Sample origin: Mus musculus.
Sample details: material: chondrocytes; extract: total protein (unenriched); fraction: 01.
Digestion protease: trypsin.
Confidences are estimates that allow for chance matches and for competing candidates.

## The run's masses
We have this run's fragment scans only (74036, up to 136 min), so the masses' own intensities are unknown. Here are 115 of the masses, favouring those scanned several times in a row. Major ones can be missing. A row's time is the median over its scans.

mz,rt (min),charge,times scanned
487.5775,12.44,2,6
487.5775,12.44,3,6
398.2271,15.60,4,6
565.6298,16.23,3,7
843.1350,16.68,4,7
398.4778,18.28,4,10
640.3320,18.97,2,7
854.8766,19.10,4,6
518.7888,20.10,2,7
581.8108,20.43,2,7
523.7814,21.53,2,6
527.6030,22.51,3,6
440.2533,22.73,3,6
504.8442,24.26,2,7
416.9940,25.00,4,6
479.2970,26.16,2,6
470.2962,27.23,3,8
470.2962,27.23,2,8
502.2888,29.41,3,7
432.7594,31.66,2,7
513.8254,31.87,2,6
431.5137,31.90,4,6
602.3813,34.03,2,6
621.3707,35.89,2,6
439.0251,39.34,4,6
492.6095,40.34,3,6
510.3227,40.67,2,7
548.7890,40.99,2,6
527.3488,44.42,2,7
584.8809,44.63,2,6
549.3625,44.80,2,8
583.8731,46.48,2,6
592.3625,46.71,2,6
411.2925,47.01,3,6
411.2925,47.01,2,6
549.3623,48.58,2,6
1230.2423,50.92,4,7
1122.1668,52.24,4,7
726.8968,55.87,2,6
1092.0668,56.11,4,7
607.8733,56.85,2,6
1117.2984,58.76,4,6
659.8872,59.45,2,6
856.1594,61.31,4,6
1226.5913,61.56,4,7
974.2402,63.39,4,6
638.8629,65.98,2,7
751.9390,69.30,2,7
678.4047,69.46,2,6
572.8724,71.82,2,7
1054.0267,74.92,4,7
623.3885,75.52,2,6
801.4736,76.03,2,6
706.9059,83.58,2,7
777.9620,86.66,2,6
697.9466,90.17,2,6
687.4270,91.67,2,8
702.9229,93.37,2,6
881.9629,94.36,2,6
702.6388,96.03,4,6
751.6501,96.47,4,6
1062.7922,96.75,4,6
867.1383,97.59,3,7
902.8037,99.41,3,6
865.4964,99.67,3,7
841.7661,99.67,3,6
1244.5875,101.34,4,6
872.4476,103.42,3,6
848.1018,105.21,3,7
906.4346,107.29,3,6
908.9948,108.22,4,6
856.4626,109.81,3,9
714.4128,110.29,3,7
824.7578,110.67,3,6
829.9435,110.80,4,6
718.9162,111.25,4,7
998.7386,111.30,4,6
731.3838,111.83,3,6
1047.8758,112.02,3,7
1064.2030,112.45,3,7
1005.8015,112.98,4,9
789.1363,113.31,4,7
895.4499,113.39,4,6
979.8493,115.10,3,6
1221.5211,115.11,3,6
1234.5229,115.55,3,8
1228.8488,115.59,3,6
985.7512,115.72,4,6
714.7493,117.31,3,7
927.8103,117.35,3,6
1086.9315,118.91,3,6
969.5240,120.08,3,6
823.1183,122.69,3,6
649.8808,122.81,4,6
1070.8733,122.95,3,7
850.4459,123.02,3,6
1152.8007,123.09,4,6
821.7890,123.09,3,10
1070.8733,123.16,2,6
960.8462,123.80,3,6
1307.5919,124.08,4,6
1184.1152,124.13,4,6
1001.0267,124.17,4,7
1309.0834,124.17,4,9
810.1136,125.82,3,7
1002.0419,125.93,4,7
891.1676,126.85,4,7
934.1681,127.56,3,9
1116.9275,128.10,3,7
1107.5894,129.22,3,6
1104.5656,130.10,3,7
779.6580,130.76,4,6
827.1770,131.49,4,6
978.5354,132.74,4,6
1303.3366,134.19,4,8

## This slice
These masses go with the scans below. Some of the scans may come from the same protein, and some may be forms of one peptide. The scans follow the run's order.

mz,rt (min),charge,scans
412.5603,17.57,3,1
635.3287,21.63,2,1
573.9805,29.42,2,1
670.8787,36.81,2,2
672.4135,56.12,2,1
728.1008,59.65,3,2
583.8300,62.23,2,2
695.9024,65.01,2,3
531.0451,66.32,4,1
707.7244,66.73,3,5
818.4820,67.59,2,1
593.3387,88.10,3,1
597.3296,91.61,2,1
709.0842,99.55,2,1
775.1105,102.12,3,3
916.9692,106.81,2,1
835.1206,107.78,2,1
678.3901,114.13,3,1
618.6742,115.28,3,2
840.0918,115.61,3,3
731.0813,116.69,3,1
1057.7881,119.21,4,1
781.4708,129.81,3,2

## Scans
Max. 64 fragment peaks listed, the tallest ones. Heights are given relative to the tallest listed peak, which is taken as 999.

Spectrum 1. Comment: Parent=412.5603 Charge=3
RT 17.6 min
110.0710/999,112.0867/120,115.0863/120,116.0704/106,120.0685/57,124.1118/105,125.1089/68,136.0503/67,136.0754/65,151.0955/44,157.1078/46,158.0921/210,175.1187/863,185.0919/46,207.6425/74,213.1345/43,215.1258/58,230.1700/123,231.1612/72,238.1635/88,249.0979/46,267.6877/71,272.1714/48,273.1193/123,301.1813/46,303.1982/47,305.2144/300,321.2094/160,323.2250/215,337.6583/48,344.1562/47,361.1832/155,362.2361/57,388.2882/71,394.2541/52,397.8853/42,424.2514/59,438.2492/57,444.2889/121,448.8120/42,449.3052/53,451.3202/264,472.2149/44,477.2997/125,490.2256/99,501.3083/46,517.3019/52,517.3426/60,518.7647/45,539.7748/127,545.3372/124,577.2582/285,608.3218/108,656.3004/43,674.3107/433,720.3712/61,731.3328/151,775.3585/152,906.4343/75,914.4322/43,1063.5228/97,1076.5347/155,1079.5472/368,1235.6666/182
Annotation:
| m/z | ion |
|---|---|
| 175.1187 | y1 |
| 361.1832 | y3 |
| 490.2256 | y4 |
| 577.2582 | y5 |
| 674.3107 | y6 |
| 337.6583 | y6(2+) |
| 775.3585 | y7 |
| 231.1612 | b1(2+) |
| 438.2492 | b5(2+) |
| 157.1078 | y1-18 |
| 158.0921 | y1-17 |
| 273.1193 | y2-17 |
| 344.1562 | y3-17 |
| 472.2149 | y4-18 |
| 656.3004 | y6-18 |
| 545.3372 | b2-17 |
| 321.2094 | b3-18(2+) |
| 1235.6666 | precursor |
| 112.0867 | imm(R-17) |
| 305.2144 | intact tag |
Sequences that fit:
- [+304.2071]-RTPSEADR, confident, 99%
Protein: Protein numb homolog (Numb, Q9QZS3)

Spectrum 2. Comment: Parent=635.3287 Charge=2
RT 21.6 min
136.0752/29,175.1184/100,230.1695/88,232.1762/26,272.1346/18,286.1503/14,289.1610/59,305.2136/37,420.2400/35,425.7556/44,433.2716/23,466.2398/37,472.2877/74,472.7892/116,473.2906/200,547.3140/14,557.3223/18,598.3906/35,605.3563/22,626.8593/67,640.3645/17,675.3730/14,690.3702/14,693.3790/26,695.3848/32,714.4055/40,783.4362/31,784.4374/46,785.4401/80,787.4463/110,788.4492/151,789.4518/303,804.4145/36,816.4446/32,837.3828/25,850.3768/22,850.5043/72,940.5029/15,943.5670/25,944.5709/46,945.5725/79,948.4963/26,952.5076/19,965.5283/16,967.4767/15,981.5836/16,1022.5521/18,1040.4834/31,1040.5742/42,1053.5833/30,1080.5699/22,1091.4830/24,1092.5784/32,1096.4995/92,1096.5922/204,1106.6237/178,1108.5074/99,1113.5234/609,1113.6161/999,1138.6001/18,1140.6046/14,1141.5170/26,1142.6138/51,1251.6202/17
Annotation:
| m/z | ion |
|---|---|
| 175.1184 | y1 |
| 466.2398 | y3 |
| 837.3828 | y6 |
| 433.2716 | b1 |
| 547.3140 | b2 |
| 675.3730 | b3 |
| 804.4145 | b4 |
| 967.4767 | b5 |
| 286.1503 | y2-17 |
| 136.0752 | imm(Y) |
| 305.2136 | intact tag |
Sequences that fit:
- [+304.2071]-QNQEYQR, probable, 90%

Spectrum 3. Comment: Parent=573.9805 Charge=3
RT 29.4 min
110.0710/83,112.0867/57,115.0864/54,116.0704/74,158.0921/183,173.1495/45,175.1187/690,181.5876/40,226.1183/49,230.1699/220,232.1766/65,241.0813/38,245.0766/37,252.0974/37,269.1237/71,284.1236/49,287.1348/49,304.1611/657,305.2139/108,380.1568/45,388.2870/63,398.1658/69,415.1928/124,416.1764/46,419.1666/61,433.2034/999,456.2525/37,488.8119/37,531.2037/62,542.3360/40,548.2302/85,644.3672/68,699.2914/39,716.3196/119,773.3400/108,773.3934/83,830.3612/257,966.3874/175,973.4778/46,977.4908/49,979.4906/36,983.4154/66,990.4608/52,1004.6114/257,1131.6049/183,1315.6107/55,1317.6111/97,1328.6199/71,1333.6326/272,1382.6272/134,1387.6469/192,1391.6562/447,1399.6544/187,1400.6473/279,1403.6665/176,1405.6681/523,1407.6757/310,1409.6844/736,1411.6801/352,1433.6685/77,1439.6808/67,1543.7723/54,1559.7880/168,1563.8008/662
Annotation:
| m/z | ion |
|---|---|
| 175.1187 | y1 |
| 304.1611 | y2 |
| 433.2034 | y3 |
| 548.2302 | y4 |
| 716.3196 | y6 |
| 773.3400 | y7 |
| 830.3612 | y8 |
| 983.4154 | y9 |
| 1004.6114 | b4 |
| 644.3672 | b7(2+) |
| 158.0921 | y1-17 |
| 287.1348 | y2-17 |
| 415.1928 | y3-18 |
| 416.1764 | y3-17 |
| 531.2037 | y4-17 |
| 699.2914 | y6-17 |
| 966.3874 | y9-17 |
| 542.3360 | b5-18(2+) |
| 226.1183 | GPA internal |
| 284.1236 | PAD internal |
| 110.0710 | imm(H) |
| 112.0867 | imm(R-17) |
| 305.2139 | intact tag |
Sequences that fit:
- [+304.2071]-K[+304.2071]H[+15.9949]GGPADEER, probable, 90%
Protein: Superoxide dismutase [Cu-Zn] (Sod1, P08228)

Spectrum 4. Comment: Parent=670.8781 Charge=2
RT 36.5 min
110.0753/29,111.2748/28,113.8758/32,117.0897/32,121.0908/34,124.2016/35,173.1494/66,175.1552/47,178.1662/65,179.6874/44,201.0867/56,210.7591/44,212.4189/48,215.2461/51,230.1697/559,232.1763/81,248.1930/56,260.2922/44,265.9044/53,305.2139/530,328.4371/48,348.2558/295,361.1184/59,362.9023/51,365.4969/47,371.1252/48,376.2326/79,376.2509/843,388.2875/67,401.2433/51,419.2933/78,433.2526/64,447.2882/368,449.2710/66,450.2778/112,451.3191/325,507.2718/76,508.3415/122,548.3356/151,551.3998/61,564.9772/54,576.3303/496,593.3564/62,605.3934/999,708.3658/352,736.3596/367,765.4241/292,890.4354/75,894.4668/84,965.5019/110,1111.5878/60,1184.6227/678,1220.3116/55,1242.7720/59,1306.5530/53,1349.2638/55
Annotation:
| m/z | ion |
|---|---|
| 451.3191 | y1 |
| 508.3415 | y2 |
| 605.3934 | y3 |
| 765.4241 | y4 |
| 894.4668 | y5 |
| 965.5019 | y6 |
| 376.2509 | b1 |
| 447.2882 | b2 |
| 576.3303 | b3 |
| 736.3596 | b4 |
| 890.4354 | b6 |
| 348.2558 | a1 |
| 419.2933 | a2 |
| 548.3356 | a3 |
| 708.3658 | a4 |
| 201.0867 | AE internal |
| 361.1184 | AEC[+57.0215] internal |
| 305.2139 | intact tag |
Sequences that fit:
- [+304.2071]-AAEC[+57.0215]PGK[+304.2071], confident, 99%
Protein: SEC24 homolog D, COPII coat complex component (Sec24d, Q6NXL1)

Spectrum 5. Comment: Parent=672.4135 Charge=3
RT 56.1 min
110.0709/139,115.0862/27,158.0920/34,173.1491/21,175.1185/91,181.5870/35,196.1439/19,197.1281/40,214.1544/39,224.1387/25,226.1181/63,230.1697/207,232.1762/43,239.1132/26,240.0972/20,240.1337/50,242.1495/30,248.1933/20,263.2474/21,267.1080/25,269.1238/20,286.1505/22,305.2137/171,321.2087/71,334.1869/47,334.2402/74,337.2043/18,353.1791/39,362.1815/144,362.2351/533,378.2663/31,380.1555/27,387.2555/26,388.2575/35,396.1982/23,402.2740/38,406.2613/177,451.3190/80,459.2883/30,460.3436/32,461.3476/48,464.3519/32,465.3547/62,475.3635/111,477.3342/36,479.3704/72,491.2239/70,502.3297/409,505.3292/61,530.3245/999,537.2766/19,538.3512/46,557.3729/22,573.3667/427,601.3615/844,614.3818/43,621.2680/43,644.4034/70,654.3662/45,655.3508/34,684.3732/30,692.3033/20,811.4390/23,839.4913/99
Annotation: no assignments
Sequences that fit: no confident match

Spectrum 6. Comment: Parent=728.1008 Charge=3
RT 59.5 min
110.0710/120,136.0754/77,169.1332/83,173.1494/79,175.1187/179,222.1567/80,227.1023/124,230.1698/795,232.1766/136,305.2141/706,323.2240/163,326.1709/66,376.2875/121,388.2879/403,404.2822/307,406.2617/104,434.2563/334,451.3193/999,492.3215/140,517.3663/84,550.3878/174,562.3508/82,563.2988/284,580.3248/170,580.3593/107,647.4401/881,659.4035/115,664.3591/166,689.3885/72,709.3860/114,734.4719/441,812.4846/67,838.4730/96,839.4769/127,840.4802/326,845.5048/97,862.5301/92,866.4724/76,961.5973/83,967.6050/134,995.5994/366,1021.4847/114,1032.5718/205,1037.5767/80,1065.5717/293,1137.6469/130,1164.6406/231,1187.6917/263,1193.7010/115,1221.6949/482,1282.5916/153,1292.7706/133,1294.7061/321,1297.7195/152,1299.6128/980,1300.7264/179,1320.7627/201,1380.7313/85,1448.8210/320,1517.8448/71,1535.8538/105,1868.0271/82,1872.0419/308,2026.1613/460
Annotation:
| m/z | ion |
|---|---|
| 451.3193 | y1 |
| 550.3878 | y2 |
| 647.4401 | y3 |
| 734.4719 | y4 |
| 862.5301 | y5 |
| 961.5973 | y6 |
| 1187.6917 | y8 |
| 434.2563 | b1 |
| 563.2988 | b2 |
| 995.5994 | b3 |
| 1221.6949 | b5 |
| 1320.7627 | b6 |
| 1448.8210 | b7 |
| 1535.8538 | b8 |
| 845.5048 | y5-17 |
| 1517.8448 | b8-18 |
| 406.2617 | a1 |
| 967.6050 | a3 |
| 1193.7010 | a5 |
| 1292.7706 | a6 |
| 326.1709 | PEV internal |
| 659.4035 | EK[+304.2071]P internal |
| 305.2141 | intact tag |
Sequences that fit:
- [+304.2071]-EEK[+304.2071]PEVQSPVK[+304.2071], confident, 99%
Protein: (E3-independent) E2 ubiquitin-conjugating enzyme UBE2O (Ube2o, Q6ZPJ3)

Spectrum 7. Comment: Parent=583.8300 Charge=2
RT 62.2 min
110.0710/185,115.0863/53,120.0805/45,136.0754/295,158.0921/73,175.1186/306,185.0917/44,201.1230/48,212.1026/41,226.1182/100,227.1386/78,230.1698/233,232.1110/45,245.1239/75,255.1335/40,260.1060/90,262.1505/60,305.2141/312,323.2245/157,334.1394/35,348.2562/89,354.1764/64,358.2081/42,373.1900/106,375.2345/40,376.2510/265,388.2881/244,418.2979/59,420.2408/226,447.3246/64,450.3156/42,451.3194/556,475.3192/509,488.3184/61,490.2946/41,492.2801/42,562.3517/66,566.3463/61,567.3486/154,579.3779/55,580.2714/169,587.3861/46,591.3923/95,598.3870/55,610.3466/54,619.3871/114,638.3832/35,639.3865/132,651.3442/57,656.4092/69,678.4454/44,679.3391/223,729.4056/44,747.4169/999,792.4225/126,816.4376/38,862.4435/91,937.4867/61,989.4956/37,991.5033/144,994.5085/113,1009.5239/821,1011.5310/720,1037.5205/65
Annotation:
| m/z | ion |
|---|---|
| 175.1186 | y1 |
| 262.1505 | y2 |
| 375.2345 | y3 |
| 488.3184 | y4 |
| 587.3861 | y5 |
| 747.4169 | y6 |
| 420.2408 | b1 |
| 580.2714 | b2 |
| 679.3391 | b3 |
| 792.4225 | b4 |
| 158.0921 | y1-17 |
| 245.1239 | y2-17 |
| 358.2081 | y3-17 |
| 729.4056 | y6-18 |
| 651.3442 | a3 |
| 373.1900 | C[+57.0215]VL internal |
| 305.2141 | intact tag |
Sequences that fit:
- [+304.2071]-N[+0.9840]C[+57.0215]VLLSR, confident, 99%
Protein: SEC24 homolog D, COPII coat complex component (Sec24d, Q6NXL1)

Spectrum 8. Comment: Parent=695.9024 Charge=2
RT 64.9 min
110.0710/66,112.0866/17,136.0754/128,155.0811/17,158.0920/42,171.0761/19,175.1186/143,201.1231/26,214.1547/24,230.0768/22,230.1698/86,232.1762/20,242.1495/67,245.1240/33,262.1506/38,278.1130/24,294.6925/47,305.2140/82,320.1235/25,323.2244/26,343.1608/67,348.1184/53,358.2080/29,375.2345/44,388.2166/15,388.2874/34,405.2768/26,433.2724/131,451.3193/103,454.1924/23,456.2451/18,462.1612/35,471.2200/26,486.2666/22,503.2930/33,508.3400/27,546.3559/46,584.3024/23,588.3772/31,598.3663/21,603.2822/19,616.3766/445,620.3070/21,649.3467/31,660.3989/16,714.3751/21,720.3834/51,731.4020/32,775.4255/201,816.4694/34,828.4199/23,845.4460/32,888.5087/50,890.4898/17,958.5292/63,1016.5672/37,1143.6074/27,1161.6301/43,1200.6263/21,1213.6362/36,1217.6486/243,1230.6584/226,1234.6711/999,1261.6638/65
Annotation:
| m/z | ion |
|---|---|
| 175.1186 | y1 |
| 262.1506 | y2 |
| 375.2345 | y3 |
| 503.2930 | y4 |
| 616.3766 | y5 |
| 731.4020 | y6 |
| 845.4460 | y7 |
| 958.5292 | y8 |
| 433.2724 | b1 |
| 546.3559 | b2 |
| 660.3989 | b3 |
| 775.4255 | b4 |
| 888.5087 | b5 |
| 1016.5672 | b6 |
| 158.0920 | y1-17 |
| 245.1240 | y2-17 |
| 358.2080 | y3-17 |
| 486.2666 | y4-17 |
| 598.3663 | y5-18 |
| 714.3751 | y6-17 |
| 828.4199 | y7-17 |
| 405.2768 | a1 |
| 343.1608 | IND internal |
| 456.2451 | INDI internal |
| 471.2200 | NDIQ internal |
| 112.0866 | imm(R-17) |
| 305.2140 | intact tag |
Sequences that fit:
- [+304.2071]-QINDIQLSR, confident, 99%
Protein: Eukaryotic translation initiation factor 3 subunit I (Eif3i, Q9QZD9)

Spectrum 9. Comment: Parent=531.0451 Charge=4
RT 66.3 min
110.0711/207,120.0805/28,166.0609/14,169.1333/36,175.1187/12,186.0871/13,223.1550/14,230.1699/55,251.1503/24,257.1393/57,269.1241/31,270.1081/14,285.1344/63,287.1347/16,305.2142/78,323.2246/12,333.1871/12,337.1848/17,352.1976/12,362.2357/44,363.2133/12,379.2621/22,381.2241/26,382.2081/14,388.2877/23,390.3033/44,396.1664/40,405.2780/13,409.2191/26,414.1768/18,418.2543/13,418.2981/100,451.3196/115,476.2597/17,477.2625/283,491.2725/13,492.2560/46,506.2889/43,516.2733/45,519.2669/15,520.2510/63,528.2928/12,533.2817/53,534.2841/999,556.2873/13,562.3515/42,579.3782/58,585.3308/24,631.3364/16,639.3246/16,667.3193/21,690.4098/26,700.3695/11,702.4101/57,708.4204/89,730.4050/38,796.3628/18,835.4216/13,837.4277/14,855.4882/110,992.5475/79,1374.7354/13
Annotation:
| m/z | ion |
|---|---|
| 451.3196 | y1 |
| 579.3782 | y2 |
| 708.4204 | y3 |
| 855.4882 | y4 |
| 992.5475 | y5 |
| 362.2357 | b1 |
| 477.2625 | b2 |
| 534.2841 | b3 |
| 631.3364 | b4 |
| 730.4050 | b5 |
| 562.3515 | y2-17 |
| 690.4098 | y3-18 |
| 1374.7354 | y9-17 |
| 516.2733 | b3-18 |
| 506.2889 | a3 |
| 702.4101 | a5 |
| 186.0871 | QG internal |
| 223.1550 | IH-28 internal |
| 251.1503 | IH internal |
| 257.1393 | HF-28 internal |
| 269.1241 | QGT-18 internal |
| 270.1081 | DGP internal |
| 285.1344 | HF internal |
| 287.1347 | QGT internal |
| 352.1976 | TIH internal |
| 382.2081 | GPVQ internal |
| 396.1664 | HFE-18 internal |
| 409.2191 | GTIH internal |
| 414.1768 | HFE internal |
| 110.0711 | imm(H) |
| 120.0805 | imm(F) |
| 305.2142 | intact tag |
Sequences that fit:
- [+304.2071]-GDGPVQGTIHFEQK[+304.2071], confident, 99%
Protein: Superoxide dismutase [Cu-Zn] (Sod1, P08228)

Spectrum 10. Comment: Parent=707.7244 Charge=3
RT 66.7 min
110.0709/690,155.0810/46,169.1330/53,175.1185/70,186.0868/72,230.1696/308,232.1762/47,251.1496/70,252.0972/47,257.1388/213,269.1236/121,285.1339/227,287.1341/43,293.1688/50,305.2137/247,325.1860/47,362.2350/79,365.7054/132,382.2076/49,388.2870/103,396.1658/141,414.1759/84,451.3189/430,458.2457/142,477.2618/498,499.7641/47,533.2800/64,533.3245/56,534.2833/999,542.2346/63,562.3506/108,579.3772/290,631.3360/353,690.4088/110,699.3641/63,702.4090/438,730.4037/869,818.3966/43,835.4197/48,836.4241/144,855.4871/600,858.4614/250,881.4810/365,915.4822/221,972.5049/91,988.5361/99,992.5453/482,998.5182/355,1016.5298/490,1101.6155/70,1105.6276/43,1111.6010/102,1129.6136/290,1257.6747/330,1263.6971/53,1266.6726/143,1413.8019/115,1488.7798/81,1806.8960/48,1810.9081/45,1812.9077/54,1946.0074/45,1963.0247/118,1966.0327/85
The same neutral mass as scan 9, at another charge and at about the same time. The peaks in common include that scan's b2, b3, b4, b5, y1, y2, y4 and y5.
Annotation:
| m/z | ion |
|---|---|
| 451.3189 | y1 |
| 579.3772 | y2 |
| 855.4871 | y4 |
| 992.5453 | y5 |
| 1105.6276 | y6 |
| 1263.6971 | y8 |
| 362.2350 | b1 |
| 477.2618 | b2 |
| 534.2833 | b3 |
| 631.3360 | b4 |
| 730.4037 | b5 |
| 858.4614 | b6 |
| 915.4822 | b7 |
| 1016.5298 | b8 |
| 1129.6136 | b9 |
| 1266.6726 | b10 |
| 562.3506 | y2-17 |
| 690.4088 | y3-18 |
| 998.5182 | b8-18 |
| 1111.6010 | b9-18 |
| 702.4090 | a5 |
| 988.5361 | a8 |
| 1101.6155 | a9 |
| 155.0810 | GP internal |
| 186.0868 | QG internal |
| 251.1496 | IH internal |
| 257.1388 | HF-28 internal |
| 269.1236 | QGT-18 internal |
| 285.1339 | HF internal |
| 287.1341 | QGT internal |
| 325.1860 | PVQ internal |
| 382.2076 | GPVQ internal |
| 396.1658 | HFE-18 internal |
| 414.1759 | HFE internal |
| 542.2346 | HFEQ internal |
| 110.0709 | imm(H) |
| 305.2137 | intact tag |
Sequences that fit:
- [+304.2071]-GDGPVQGTIHFEQK[+304.2071], confident, 99%
Protein: Superoxide dismutase [Cu-Zn] (Sod1, P08228)

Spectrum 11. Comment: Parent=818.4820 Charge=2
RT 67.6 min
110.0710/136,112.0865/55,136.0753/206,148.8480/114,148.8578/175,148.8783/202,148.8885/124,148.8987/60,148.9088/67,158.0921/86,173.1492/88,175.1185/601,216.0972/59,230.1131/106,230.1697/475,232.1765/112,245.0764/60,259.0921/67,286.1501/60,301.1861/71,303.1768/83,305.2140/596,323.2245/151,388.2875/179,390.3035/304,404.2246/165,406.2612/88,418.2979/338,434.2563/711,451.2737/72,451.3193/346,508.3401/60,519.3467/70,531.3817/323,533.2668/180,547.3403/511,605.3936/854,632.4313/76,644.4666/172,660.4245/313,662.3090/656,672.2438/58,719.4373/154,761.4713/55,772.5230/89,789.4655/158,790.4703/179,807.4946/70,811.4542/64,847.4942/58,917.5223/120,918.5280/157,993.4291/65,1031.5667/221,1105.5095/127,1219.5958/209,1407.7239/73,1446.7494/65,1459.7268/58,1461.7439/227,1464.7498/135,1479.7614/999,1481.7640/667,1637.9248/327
Annotation:
| m/z | ion |
|---|---|
| 451.3193 | y1 |
| 508.3401 | y2 |
| 605.3936 | y3 |
| 719.4373 | y4 |
| 847.4942 | y5 |
| 434.2563 | b1 |
| 547.3403 | b2 |
| 660.4245 | b3 |
| 789.4655 | b4 |
| 917.5223 | b5 |
| 1031.5667 | b6 |
| 406.2612 | a1 |
| 519.3467 | a2 |
| 632.4313 | a3 |
| 761.4713 | a4 |
| 305.2140 | intact tag |
Sequences that fit:
- [+304.2071]-ELLEQNPGK[+304.2071], confident, 99%
Protein: TBC1 domain family member 10B (Tbc1d10b, Q8BHL3)
Further peaks fit a co-eluting peptide: [+304.2071]-ILIQSDEETQR (2+), giving y1 175.1185, y2 303.1768, y3 404.2246, b2 531.3817, y4 533.2668, b3 644.4666, y5 662.3090, b4 772.5230, y9 1105.5095

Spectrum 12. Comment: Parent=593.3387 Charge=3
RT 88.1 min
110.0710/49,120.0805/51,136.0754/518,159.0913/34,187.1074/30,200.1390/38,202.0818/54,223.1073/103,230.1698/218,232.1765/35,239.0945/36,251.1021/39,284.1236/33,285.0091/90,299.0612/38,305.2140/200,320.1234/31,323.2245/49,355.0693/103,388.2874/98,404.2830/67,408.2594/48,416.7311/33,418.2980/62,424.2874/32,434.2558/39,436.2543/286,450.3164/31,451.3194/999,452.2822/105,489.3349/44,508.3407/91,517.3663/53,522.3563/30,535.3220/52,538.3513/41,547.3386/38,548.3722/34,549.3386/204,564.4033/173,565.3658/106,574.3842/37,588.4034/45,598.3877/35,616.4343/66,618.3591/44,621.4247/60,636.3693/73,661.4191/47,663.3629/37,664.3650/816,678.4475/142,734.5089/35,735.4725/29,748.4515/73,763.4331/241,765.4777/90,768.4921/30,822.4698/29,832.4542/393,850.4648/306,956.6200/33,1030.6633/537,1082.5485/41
Annotation:
| m/z | ion |
|---|---|
| 451.3194 | y1 |
| 564.4033 | y2 |
| 678.4475 | y3 |
| 765.4777 | y4 |
| 436.2543 | b1 |
| 549.3386 | b2 |
| 664.3650 | b3 |
| 763.4331 | b4 |
| 850.4648 | b5 |
| 661.4191 | y3-17 |
| 748.4515 | y4-17 |
| 663.3629 | y9-17(2+) |
| 832.4542 | b5-18 |
| 1082.5485 | b7-18 |
| 408.2594 | a1 |
| 636.3693 | a3 |
| 822.4698 | a5 |
| 187.1074 | VS internal |
| 202.0818 | SN internal |
| 223.1073 | SY-28 internal |
| 251.1021 | SY internal |
| 136.0754 | imm(Y) |
| 305.2140 | intact tag |
Sequences that fit:
- [+304.2071]-MIDVSYSNIK[+304.2071], confident, 99%
Protein: SEC24 homolog D, COPII coat complex component (Sec24d, Q6NXL1)

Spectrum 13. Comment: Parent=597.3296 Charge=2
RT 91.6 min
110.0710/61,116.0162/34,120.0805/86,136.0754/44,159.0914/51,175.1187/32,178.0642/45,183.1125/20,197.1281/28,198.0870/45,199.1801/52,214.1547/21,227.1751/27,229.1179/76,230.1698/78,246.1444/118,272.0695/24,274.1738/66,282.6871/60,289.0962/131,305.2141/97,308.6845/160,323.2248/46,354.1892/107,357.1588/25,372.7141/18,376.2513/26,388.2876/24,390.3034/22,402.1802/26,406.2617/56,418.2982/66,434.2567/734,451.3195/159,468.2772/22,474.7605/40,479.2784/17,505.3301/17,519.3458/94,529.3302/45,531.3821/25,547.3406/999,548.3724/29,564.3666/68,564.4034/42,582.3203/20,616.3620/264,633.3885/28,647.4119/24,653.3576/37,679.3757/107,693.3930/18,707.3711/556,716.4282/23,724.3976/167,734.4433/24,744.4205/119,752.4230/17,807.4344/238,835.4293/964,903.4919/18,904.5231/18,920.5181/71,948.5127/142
Annotation:
| m/z | ion |
|---|---|
| 246.1444 | y2 |
| 434.2567 | b1 |
| 547.3406 | b2 |
| 707.3711 | b3 |
| 835.4293 | b4 |
| 948.5127 | b5 |
| 229.1179 | y2-17 |
| 529.3302 | b2-18 |
| 406.2617 | a1 |
| 519.3458 | a2 |
| 679.3757 | a3 |
| 807.4344 | a4 |
| 920.5181 | a5 |
| 199.1801 | LL-28 internal |
| 227.1751 | LL internal |
| 289.0962 | C[+57.0215]Q internal |
| 402.1802 | IC[+57.0215]Q internal |
| 305.2141 | intact tag |
Sequences that fit:
- [+304.2071]-EIC[+57.0215]QLLN, probable, 85%
- anything else, unlikely, 15%
Protein: SEC24 homolog D, COPII coat complex component (Sec24d, Q6NXL1)

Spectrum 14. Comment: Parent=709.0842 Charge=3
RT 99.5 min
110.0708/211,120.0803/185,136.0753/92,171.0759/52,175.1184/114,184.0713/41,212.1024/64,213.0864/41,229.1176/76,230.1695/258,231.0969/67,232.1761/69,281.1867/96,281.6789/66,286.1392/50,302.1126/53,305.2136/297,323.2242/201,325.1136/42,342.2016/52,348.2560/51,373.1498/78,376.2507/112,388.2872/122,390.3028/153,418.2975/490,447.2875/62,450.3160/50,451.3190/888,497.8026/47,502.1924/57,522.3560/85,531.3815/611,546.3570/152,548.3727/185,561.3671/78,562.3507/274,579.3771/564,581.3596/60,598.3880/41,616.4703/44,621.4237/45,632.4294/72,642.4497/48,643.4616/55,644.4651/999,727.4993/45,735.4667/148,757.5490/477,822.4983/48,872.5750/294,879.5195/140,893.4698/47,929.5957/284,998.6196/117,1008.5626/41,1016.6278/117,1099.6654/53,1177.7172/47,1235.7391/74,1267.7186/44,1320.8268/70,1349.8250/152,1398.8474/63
Annotation:
| m/z | ion |
|---|---|
| 451.3190 | y1 |
| 579.3771 | y2 |
| 735.4667 | y4 |
| 822.4983 | y5 |
| 879.5195 | y6 |
| 1008.5626 | y7 |
| 418.2975 | b1 |
| 531.3815 | b2 |
| 644.4651 | b3 |
| 757.5490 | b4 |
| 872.5750 | b5 |
| 929.5957 | b6 |
| 1016.6278 | b7 |
| 561.3671 | y2-18 |
| 562.3507 | y2-17 |
| 281.6789 | y2-17(2+) |
| 998.6196 | b7-18 |
| 1099.6654 | b8-18 |
| 390.3028 | a1 |
| 616.4703 | a3 |
| 213.0864 | TE-18 internal |
| 229.1176 | LD internal |
| 231.0969 | TE internal |
| 286.1392 | LDG internal |
| 342.2016 | LLD internal |
| 305.2136 | intact tag |
Sequences that fit:
- [+304.2071]-ILLLDGSTEGSGVQK[+304.2071], confident, 99%
Protein: tRNA wybutosine-synthesizing protein 3 homolog (Tyw3, Q8BSA9)

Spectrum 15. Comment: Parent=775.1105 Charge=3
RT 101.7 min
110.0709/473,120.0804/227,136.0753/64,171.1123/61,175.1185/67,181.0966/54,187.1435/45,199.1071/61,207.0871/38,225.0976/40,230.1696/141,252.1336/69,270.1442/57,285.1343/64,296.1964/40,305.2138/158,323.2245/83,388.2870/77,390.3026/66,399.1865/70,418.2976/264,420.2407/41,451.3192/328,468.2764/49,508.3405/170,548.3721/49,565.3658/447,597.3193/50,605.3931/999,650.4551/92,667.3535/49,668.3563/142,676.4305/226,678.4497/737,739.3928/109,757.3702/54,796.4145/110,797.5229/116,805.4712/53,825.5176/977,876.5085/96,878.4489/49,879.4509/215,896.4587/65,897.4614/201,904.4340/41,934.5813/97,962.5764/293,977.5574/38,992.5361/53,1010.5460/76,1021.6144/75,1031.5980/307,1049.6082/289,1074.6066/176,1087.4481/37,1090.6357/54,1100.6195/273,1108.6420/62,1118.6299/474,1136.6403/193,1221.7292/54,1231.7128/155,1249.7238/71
Annotation:
| m/z | ion |
|---|---|
| 451.3192 | y1 |
| 508.3405 | y2 |
| 605.3931 | y3 |
| 676.4305 | y4 |
| 805.4712 | y5 |
| 876.5085 | y6 |
| 977.5574 | y7 |
| 1074.6066 | y8 |
| 418.2976 | b1 |
| 565.3658 | b2 |
| 678.4497 | b3 |
| 825.5176 | b4 |
| 962.5764 | b5 |
| 1049.6082 | b6 |
| 1136.6403 | b7 |
| 1249.7238 | b8 |
| 1031.5980 | b6-18 |
| 1118.6299 | b7-18 |
| 1231.7128 | b8-18 |
| 390.3026 | a1 |
| 650.4551 | a3 |
| 797.5229 | a4 |
| 934.5813 | a5 |
| 1021.6144 | a6 |
| 1108.6420 | a7 |
| 1221.7292 | a8 |
| 171.1123 | PT-28 internal |
| 181.0966 | PT-18 internal |
| 199.1071 | PT internal |
| 207.0871 | HS-18 internal |
| 225.0976 | HS internal |
| 252.1336 | PTA-18 internal |
| 270.1442 | PTA internal |
| 285.1343 | FH internal |
| 399.1865 | PTAE internal |
| 110.0709 | imm(H) |
| 120.0804 | imm(F) |
| 305.2138 | intact tag |
Sequences that fit:
- [+304.2071]-LFIFHSSLPTAEAPGK[+304.2071], probable, 90%
Protein: SEC24 homolog D, COPII coat complex component (Sec24d, Q6NXL1)

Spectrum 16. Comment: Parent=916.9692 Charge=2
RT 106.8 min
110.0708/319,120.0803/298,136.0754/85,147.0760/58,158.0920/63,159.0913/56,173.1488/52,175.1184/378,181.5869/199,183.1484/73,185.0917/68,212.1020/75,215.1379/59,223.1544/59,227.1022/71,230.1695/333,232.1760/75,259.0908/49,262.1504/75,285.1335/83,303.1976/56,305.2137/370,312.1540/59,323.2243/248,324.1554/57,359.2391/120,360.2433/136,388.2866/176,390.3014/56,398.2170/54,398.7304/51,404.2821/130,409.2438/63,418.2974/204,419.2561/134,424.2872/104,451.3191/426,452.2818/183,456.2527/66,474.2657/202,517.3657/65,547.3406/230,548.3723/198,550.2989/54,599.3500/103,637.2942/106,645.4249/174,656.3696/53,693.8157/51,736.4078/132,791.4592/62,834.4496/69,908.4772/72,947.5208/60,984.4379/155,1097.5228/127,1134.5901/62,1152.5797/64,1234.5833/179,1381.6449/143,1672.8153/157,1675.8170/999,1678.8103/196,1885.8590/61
Annotation:
| m/z | ion |
|---|---|
| 175.1184 | y1 |
| 637.2942 | y5 |
| 984.4379 | y8 |
| 1097.5228 | y9 |
| 1234.5833 | y10 |
| 1381.6449 | y11 |
| 452.2818 | b1 |
| 599.3500 | b2 |
| 736.4078 | b3 |
| 158.0920 | y1-17 |
| 424.2872 | a1 |
| 398.2170 | FHL internal |
| 110.0708 | imm(H) |
| 120.0803 | imm(F) |
| 305.2137 | intact tag |
Sequences that fit:
- [+304.2071]-FFHLAFEEEFGR, confident, 99%
Protein: Eukaryotic translation initiation factor 3 subunit I (Eif3i, Q9QZD9)

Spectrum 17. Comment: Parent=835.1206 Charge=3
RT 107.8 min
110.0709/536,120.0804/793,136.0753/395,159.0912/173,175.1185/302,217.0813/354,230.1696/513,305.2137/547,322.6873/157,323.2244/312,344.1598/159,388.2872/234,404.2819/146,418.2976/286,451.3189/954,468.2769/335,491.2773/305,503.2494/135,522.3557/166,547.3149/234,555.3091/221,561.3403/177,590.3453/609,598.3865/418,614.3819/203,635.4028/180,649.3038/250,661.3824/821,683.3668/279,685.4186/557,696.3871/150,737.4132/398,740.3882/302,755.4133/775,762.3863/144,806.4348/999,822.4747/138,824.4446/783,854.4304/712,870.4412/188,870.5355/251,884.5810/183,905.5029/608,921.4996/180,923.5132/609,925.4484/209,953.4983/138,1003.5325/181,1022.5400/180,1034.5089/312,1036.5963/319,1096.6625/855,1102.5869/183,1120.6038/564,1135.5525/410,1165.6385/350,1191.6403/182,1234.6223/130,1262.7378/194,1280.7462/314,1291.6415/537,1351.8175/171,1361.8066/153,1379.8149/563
Annotation:
| m/z | ion |
|---|---|
| 451.3189 | y1 |
| 598.3865 | y2 |
| 685.4186 | y3 |
| 822.4747 | y4 |
| 1120.6038 | y7 |
| 1191.6403 | y8 |
| 491.2773 | b2 |
| 590.3453 | b3 |
| 737.4132 | b4 |
| 824.4446 | b5 |
| 923.5132 | b6 |
| 1036.5963 | b7 |
| 1165.6385 | b8 |
| 1102.5869 | y7-18 |
| 806.4348 | b5-18 |
| 905.5029 | b6-18 |
| 110.0709 | imm(H) |
| 120.0804 | imm(F) |
| 305.2137 | intact tag |
Sequences that fit:
- [+304.2071]-GEVFSVLEFAPSNHSFK[+304.2071], confident, 99%
Protein: (E3-independent) E2 ubiquitin-conjugating enzyme UBE2O (Ube2o, Q6ZPJ3)

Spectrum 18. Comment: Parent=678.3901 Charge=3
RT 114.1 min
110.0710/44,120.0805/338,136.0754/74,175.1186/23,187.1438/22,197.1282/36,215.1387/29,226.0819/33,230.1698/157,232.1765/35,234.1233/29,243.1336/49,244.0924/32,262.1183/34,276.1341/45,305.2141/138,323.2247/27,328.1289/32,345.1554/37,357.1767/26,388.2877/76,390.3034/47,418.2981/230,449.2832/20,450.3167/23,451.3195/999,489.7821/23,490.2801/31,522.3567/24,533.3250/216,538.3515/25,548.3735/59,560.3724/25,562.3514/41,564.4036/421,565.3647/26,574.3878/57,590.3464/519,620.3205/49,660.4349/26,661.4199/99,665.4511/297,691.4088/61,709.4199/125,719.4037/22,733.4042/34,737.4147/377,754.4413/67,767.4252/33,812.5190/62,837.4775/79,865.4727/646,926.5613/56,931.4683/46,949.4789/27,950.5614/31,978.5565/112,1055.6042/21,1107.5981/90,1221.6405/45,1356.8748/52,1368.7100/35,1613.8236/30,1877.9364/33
Annotation:
| m/z | ion |
|---|---|
| 451.3195 | y1 |
| 564.4036 | y2 |
| 665.4511 | y3 |
| 812.5190 | y4 |
| 926.5613 | y5 |
| 1055.6042 | y6 |
| 418.2981 | b1 |
| 533.3250 | b2 |
| 590.3464 | b3 |
| 737.4147 | b4 |
| 865.4727 | b5 |
| 978.5565 | b6 |
| 1107.5981 | b7 |
| 1221.6405 | b8 |
| 1368.7100 | b9 |
| 719.4037 | b4-18 |
| 390.3034 | a1 |
| 562.3514 | a3 |
| 709.4199 | a4 |
| 837.4775 | a5 |
| 950.5614 | a6 |
| 187.1438 | TL-28 internal |
| 197.1282 | TL-18 internal |
| 215.1387 | TL internal |
| 226.0819 | EN-18 internal |
| 234.1233 | NF-28 internal |
| 243.1336 | LE internal |
| 244.0924 | EN internal |
| 262.1183 | NF internal |
| 276.1341 | FQ internal |
| 357.1767 | LEN internal |
| 120.0805 | imm(F) |
| 305.2141 | intact tag |
Sequences that fit:
- [+304.2071]-LN[+0.9840]GFQLENFTLK[+304.2071], confident, 99%
Protein: Insulin-like growth factor 2 mRNA-binding protein 3 (Igf2bp3, Q9CPN8)

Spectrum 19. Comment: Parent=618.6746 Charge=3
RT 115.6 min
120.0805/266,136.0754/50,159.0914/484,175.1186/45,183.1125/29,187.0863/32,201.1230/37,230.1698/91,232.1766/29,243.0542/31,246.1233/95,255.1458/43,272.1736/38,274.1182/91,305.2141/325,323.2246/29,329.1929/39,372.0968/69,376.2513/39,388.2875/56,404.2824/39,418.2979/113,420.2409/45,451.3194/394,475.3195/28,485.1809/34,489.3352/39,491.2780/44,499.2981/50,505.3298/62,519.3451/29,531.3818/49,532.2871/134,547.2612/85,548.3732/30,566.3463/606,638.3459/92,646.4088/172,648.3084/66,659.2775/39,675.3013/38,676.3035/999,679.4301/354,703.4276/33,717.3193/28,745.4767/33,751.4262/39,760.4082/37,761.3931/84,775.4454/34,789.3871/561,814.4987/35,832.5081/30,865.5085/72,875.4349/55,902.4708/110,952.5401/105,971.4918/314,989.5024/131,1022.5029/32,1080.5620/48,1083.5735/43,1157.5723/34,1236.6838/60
Annotation:
| m/z | ion |
|---|---|
| 175.1186 | y1 |
| 272.1736 | y2 |
| 329.1929 | y3 |
| 499.2981 | y5 |
| 760.4082 | y7 |
| 875.4349 | y8 |
| 1022.5029 | y9 |
| 418.2979 | b1 |
| 531.3818 | b2 |
| 646.4088 | b3 |
| 745.4767 | b4 |
| 832.5081 | b5 |
| 255.1458 | y2-17 |
| 814.4987 | b5-18 |
| 120.0805 | imm(F) |
| 305.2141 | intact tag |
Sequences that fit:
- [+304.2071]-LLDVSFDNFAVGPR, probable, 90%
Protein: Divergent protein kinase domain 2A (Dipk2a, Q3USZ8)

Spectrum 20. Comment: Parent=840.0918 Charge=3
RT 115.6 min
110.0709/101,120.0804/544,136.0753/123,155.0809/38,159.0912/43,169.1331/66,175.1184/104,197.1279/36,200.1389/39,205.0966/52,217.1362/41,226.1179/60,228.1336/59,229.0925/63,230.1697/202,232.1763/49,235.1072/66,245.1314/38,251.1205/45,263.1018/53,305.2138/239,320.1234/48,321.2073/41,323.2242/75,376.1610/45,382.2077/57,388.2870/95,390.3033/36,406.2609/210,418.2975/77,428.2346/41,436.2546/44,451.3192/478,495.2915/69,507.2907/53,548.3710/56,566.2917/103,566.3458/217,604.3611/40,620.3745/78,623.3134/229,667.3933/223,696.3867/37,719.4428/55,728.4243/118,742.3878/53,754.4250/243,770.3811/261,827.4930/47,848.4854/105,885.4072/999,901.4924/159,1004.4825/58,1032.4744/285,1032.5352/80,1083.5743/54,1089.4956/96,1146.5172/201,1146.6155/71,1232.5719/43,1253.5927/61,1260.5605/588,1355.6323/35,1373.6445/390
Annotation:
| m/z | ion |
|---|---|
| 451.3192 | y1 |
| 566.3458 | y2 |
| 667.3933 | y3 |
| 754.4250 | y4 |
| 901.4924 | y5 |
| 1032.5352 | y6 |
| 406.2609 | b1 |
| 566.2917 | b2 |
| 623.3134 | b3 |
| 770.3811 | b4 |
| 885.4072 | b5 |
| 1032.4744 | b6 |
| 1089.4956 | b7 |
| 1146.5172 | b8 |
| 1260.5605 | b9 |
| 1373.6445 | b10 |
| 1355.6323 | b10-18 |
| 742.3878 | a4 |
| 1004.4825 | a6 |
| 1232.5719 | a9 |
| 200.1389 | NI-28 internal |
| 205.0966 | GF internal |
| 217.1362 | IM-28 internal |
| 228.1336 | NI internal |
| 229.0925 | GGN internal |
| 235.1072 | FS internal |
| 245.1314 | IM internal |
| 263.1018 | FD internal |
| 320.1234 | GFD internal |
| 376.1610 | FGGN internal |
| 120.0804 | imm(F) |
| 305.2138 | intact tag |
Sequences that fit:
- [+304.2071]-TC[+57.0215]GFDFGGNIIMFSTDK[+304.2071], confident, 99%
Protein: Eukaryotic translation initiation factor 3 subunit I (Eif3i, Q9QZD9)

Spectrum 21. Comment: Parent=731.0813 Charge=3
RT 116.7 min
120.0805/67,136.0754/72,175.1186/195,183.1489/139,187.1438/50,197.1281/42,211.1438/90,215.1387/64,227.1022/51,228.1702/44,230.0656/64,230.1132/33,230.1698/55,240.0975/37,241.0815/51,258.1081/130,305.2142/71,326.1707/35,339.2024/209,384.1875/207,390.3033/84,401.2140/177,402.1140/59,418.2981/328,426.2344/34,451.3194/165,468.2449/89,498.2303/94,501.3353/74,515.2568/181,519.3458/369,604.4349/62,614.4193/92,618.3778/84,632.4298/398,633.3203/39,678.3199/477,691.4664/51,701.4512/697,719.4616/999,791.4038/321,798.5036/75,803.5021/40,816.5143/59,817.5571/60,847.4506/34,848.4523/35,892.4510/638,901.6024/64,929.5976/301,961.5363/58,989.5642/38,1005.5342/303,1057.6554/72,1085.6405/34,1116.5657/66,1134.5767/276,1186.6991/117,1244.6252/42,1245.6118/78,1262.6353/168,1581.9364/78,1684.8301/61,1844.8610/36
Annotation:
| m/z | ion |
|---|---|
| 175.1186 | y1 |
| 401.2140 | y3 |
| 515.2568 | y4 |
| 678.3199 | y5 |
| 791.4038 | y6 |
| 892.4510 | y7 |
| 1005.5342 | y8 |
| 1134.5767 | y9 |
| 1262.6353 | y10 |
| 418.2981 | b1 |
| 519.3458 | b2 |
| 632.4298 | b3 |
| 719.4616 | b4 |
| 816.5143 | b5 |
| 929.5976 | b6 |
| 1057.6554 | b7 |
| 1186.6991 | b8 |
| 384.1875 | y3-17 |
| 498.2303 | y4-17 |
| 1116.5657 | y9-18 |
| 1244.6252 | y10-18 |
| 1245.6118 | y10-17 |
| 501.3353 | b2-18 |
| 614.4193 | b3-18 |
| 701.4512 | b4-18 |
| 798.5036 | b5-18 |
| 390.3033 | a1 |
| 604.4349 | a3 |
| 691.4664 | a4 |
| 901.6024 | a6 |
| 183.1489 | PL-28 internal |
| 187.1438 | TI-28 internal |
| 197.1281 | TI-18 internal |
| 211.1438 | PL internal |
| 215.1387 | TI internal |
| 227.1022 | PE internal |
| 230.1132 | QE-28 internal |
| 240.0975 | QE-18 internal |
| 258.1081 | QE internal |
| 339.2024 | PLQ internal |
| 426.2344 | SPLQ internal |
| 468.2449 | PLQE internal |
| 136.0754 | imm(Y) |
| 305.2142 | intact tag |
Sequences that fit:
- [+304.2071]-ITISPLQELTLYNPER, confident, 99%
Protein: Insulin-like growth factor 2 mRNA-binding protein 3 (Igf2bp3, Q9CPN8)

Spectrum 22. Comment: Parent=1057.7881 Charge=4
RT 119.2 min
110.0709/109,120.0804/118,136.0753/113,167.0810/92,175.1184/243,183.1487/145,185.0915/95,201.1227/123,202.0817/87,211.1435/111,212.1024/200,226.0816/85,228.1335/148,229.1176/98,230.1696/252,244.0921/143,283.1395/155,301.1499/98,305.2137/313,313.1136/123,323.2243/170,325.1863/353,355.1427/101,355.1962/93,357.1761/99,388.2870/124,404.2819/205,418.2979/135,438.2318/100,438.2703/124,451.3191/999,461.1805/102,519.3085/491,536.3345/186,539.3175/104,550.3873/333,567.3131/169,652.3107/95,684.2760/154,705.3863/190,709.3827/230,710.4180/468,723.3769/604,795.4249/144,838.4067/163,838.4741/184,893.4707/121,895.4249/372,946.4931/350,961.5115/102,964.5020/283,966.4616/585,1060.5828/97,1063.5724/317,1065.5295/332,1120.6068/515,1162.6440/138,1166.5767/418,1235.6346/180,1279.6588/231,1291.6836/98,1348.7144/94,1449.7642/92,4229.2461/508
Annotation:
| m/z | ion |
|---|---|
| 451.3191 | y1 |
| 550.3873 | y2 |
| 710.4180 | y3 |
| 838.4741 | y4 |
| 1120.6068 | y7 |
| 1235.6346 | y8 |
| 1348.7144 | y9 |
| 202.0817 | b3 |
| 301.1499 | b4 |
| 461.1805 | b5 |
| 283.1395 | b4-18 |
| 684.2760 | b8-18 |
| 325.1863 | PLN internal |
| 355.1427 | PPC[+57.0215] internal |
| 357.1761 | NLE internal |
| 438.2703 | PLNL internal |
| 567.3131 | PLNLE internal |
| 652.3107 | PSPPC[+57.0215]I internal |
| 305.2137 | intact tag |
Sequences that fit:
- SGGVC[+57.0215]GPSPPC[+57.0215]ITTVSVNESLLTPLNLEIDPNAQC[+57.0215]VK[+304.2071], probable, 90%

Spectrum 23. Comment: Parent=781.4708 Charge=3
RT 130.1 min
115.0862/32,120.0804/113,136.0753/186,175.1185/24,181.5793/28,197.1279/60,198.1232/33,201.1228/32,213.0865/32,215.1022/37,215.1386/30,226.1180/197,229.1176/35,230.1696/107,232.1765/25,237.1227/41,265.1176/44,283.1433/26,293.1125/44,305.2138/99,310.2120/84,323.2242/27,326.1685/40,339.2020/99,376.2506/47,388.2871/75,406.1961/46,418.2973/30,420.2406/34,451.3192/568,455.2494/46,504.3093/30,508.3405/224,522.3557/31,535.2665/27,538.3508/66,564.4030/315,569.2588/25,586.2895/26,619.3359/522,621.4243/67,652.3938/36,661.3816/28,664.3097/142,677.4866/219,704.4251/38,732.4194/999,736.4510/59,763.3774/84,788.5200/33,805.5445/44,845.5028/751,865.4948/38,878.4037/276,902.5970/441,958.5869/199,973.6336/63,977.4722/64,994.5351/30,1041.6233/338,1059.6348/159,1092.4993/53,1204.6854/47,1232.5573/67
Annotation:
| m/z | ion |
|---|---|
| 451.3192 | y1 |
| 564.4030 | y2 |
| 677.4866 | y3 |
| 805.5445 | y4 |
| 902.5970 | y5 |
| 973.6336 | y6 |
| 376.2506 | b1 |
| 504.3093 | b3 |
| 619.3359 | b4 |
| 732.4194 | b5 |
| 845.5028 | b6 |
| 958.5869 | b7 |
| 1059.6348 | b8 |
| 788.5200 | y4-17 |
| 1041.6233 | b8-18 |
| 1204.6854 | b9-18 |
| 704.4251 | a5 |
| 197.1279 | IT-18 internal |
| 198.1232 | PQ-28 internal |
| 201.1228 | DI-28 internal |
| 215.1386 | IT internal |
| 226.1180 | PQ internal |
| 229.1176 | DI internal |
| 237.1227 | TY-28 internal |
| 265.1176 | TY internal |
| 339.2020 | PQL internal |
| 120.0804 | imm(F) |
| 136.0753 | imm(Y) |
| 305.2138 | intact tag |
Sequences that fit:
- [+304.2071]-AGADIIITYFAPQLLK[+304.2071], confident, 99%
Protein: Delta-aminolevulinic acid dehydratase (Alad, P10518)

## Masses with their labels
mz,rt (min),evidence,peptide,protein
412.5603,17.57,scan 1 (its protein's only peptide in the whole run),[+304.2071]-RTPSEADR,Numb (rests on one peptide)
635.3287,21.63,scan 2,[+304.2071]-QNQEYQR,-
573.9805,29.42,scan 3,[+304.2071]-K[+304.2071]H[+15.9949]GGPADEER,Sod1
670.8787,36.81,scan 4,[+304.2071]-AAEC[+57.0215]PGK[+304.2071],Sec24d
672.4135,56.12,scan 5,unlabelled,-
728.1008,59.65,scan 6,[+304.2071]-EEK[+304.2071]PEVQSPVK[+304.2071],Ube2o
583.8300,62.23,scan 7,[+304.2071]-N[+0.9840]C[+57.0215]VLLSR,Sec24d
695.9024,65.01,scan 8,[+304.2071]-QINDIQLSR,Eif3i
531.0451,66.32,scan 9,[+304.2071]-GDGPVQGTIHFEQK[+304.2071],Sod1
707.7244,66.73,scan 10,[+304.2071]-GDGPVQGTIHFEQK[+304.2071],Sod1
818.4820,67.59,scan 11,[+304.2071]-ELLEQNPGK[+304.2071],Tbc1d10b
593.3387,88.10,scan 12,[+304.2071]-MIDVSYSNIK[+304.2071],Sec24d
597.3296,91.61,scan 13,[+304.2071]-EIC[+57.0215]QLLN,Sec24d
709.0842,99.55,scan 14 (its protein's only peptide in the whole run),[+304.2071]-ILLLDGSTEGSGVQK[+304.2071],Tyw3 (rests on one peptide)
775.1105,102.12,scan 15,[+304.2071]-LFIFHSSLPTAEAPGK[+304.2071],Sec24d
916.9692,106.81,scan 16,[+304.2071]-FFHLAFEEEFGR,Eif3i
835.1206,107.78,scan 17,[+304.2071]-GEVFSVLEFAPSNHSFK[+304.2071],Ube2o
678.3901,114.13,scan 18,[+304.2071]-LN[+0.9840]GFQLENFTLK[+304.2071],Igf2bp3
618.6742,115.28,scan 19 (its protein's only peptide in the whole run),[+304.2071]-LLDVSFDNFAVGPR,Dipk2a (rests on one peptide)
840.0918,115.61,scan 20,[+304.2071]-TC[+57.0215]GFDFGGNIIMFSTDK[+304.2071],Eif3i
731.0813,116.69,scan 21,[+304.2071]-ITISPLQELTLYNPER,Igf2bp3
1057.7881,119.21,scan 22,SGGVC[+57.0215]GPSPPC[+57.0215]ITTVSVNESLLTPLNLEIDPNAQC[+57.0215]VK[+304.2071],-
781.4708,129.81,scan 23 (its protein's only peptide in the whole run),[+304.2071]-AGADIIITYFAPQLLK[+304.2071],Alad (rests on one peptide)

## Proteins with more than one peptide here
- Scans 3, 9 and 10: 2 peptides of Superoxide dismutase [Cu-Zn] (Sod1, P08228). These scans cover residues 11-24 and 71-80 of its 154 residues.
- Scans 4, 7, 12, 13 and 15: 5 peptides of SEC24 homolog D, COPII coat complex component (Sec24d, Q6NXL1). These scans cover residues 445-454, 570-592, 852-858 and 1026-1032 of its 1032 residues.
- Scans 6 and 17: 2 peptides of (E3-independent) E2 ubiquitin-conjugating enzyme UBE2O (Ube2o, Q6ZPJ3). These scans cover residues 886-896 and 923-939 of its 1288 residues.
- Scans 8, 16 and 20: 3 peptides of Eukaryotic translation initiation factor 3 subunit I (Eif3i, Q9QZD9). These scans cover residues 98-114, 190-198 and 269-280 of its 325 residues.
- Scans 18 and 21: 2 peptides of Insulin-like growth factor 2 mRNA-binding protein 3 (Igf2bp3, Q9CPN8). These scans cover residues 139-150 and 310-325 of its 579 residues.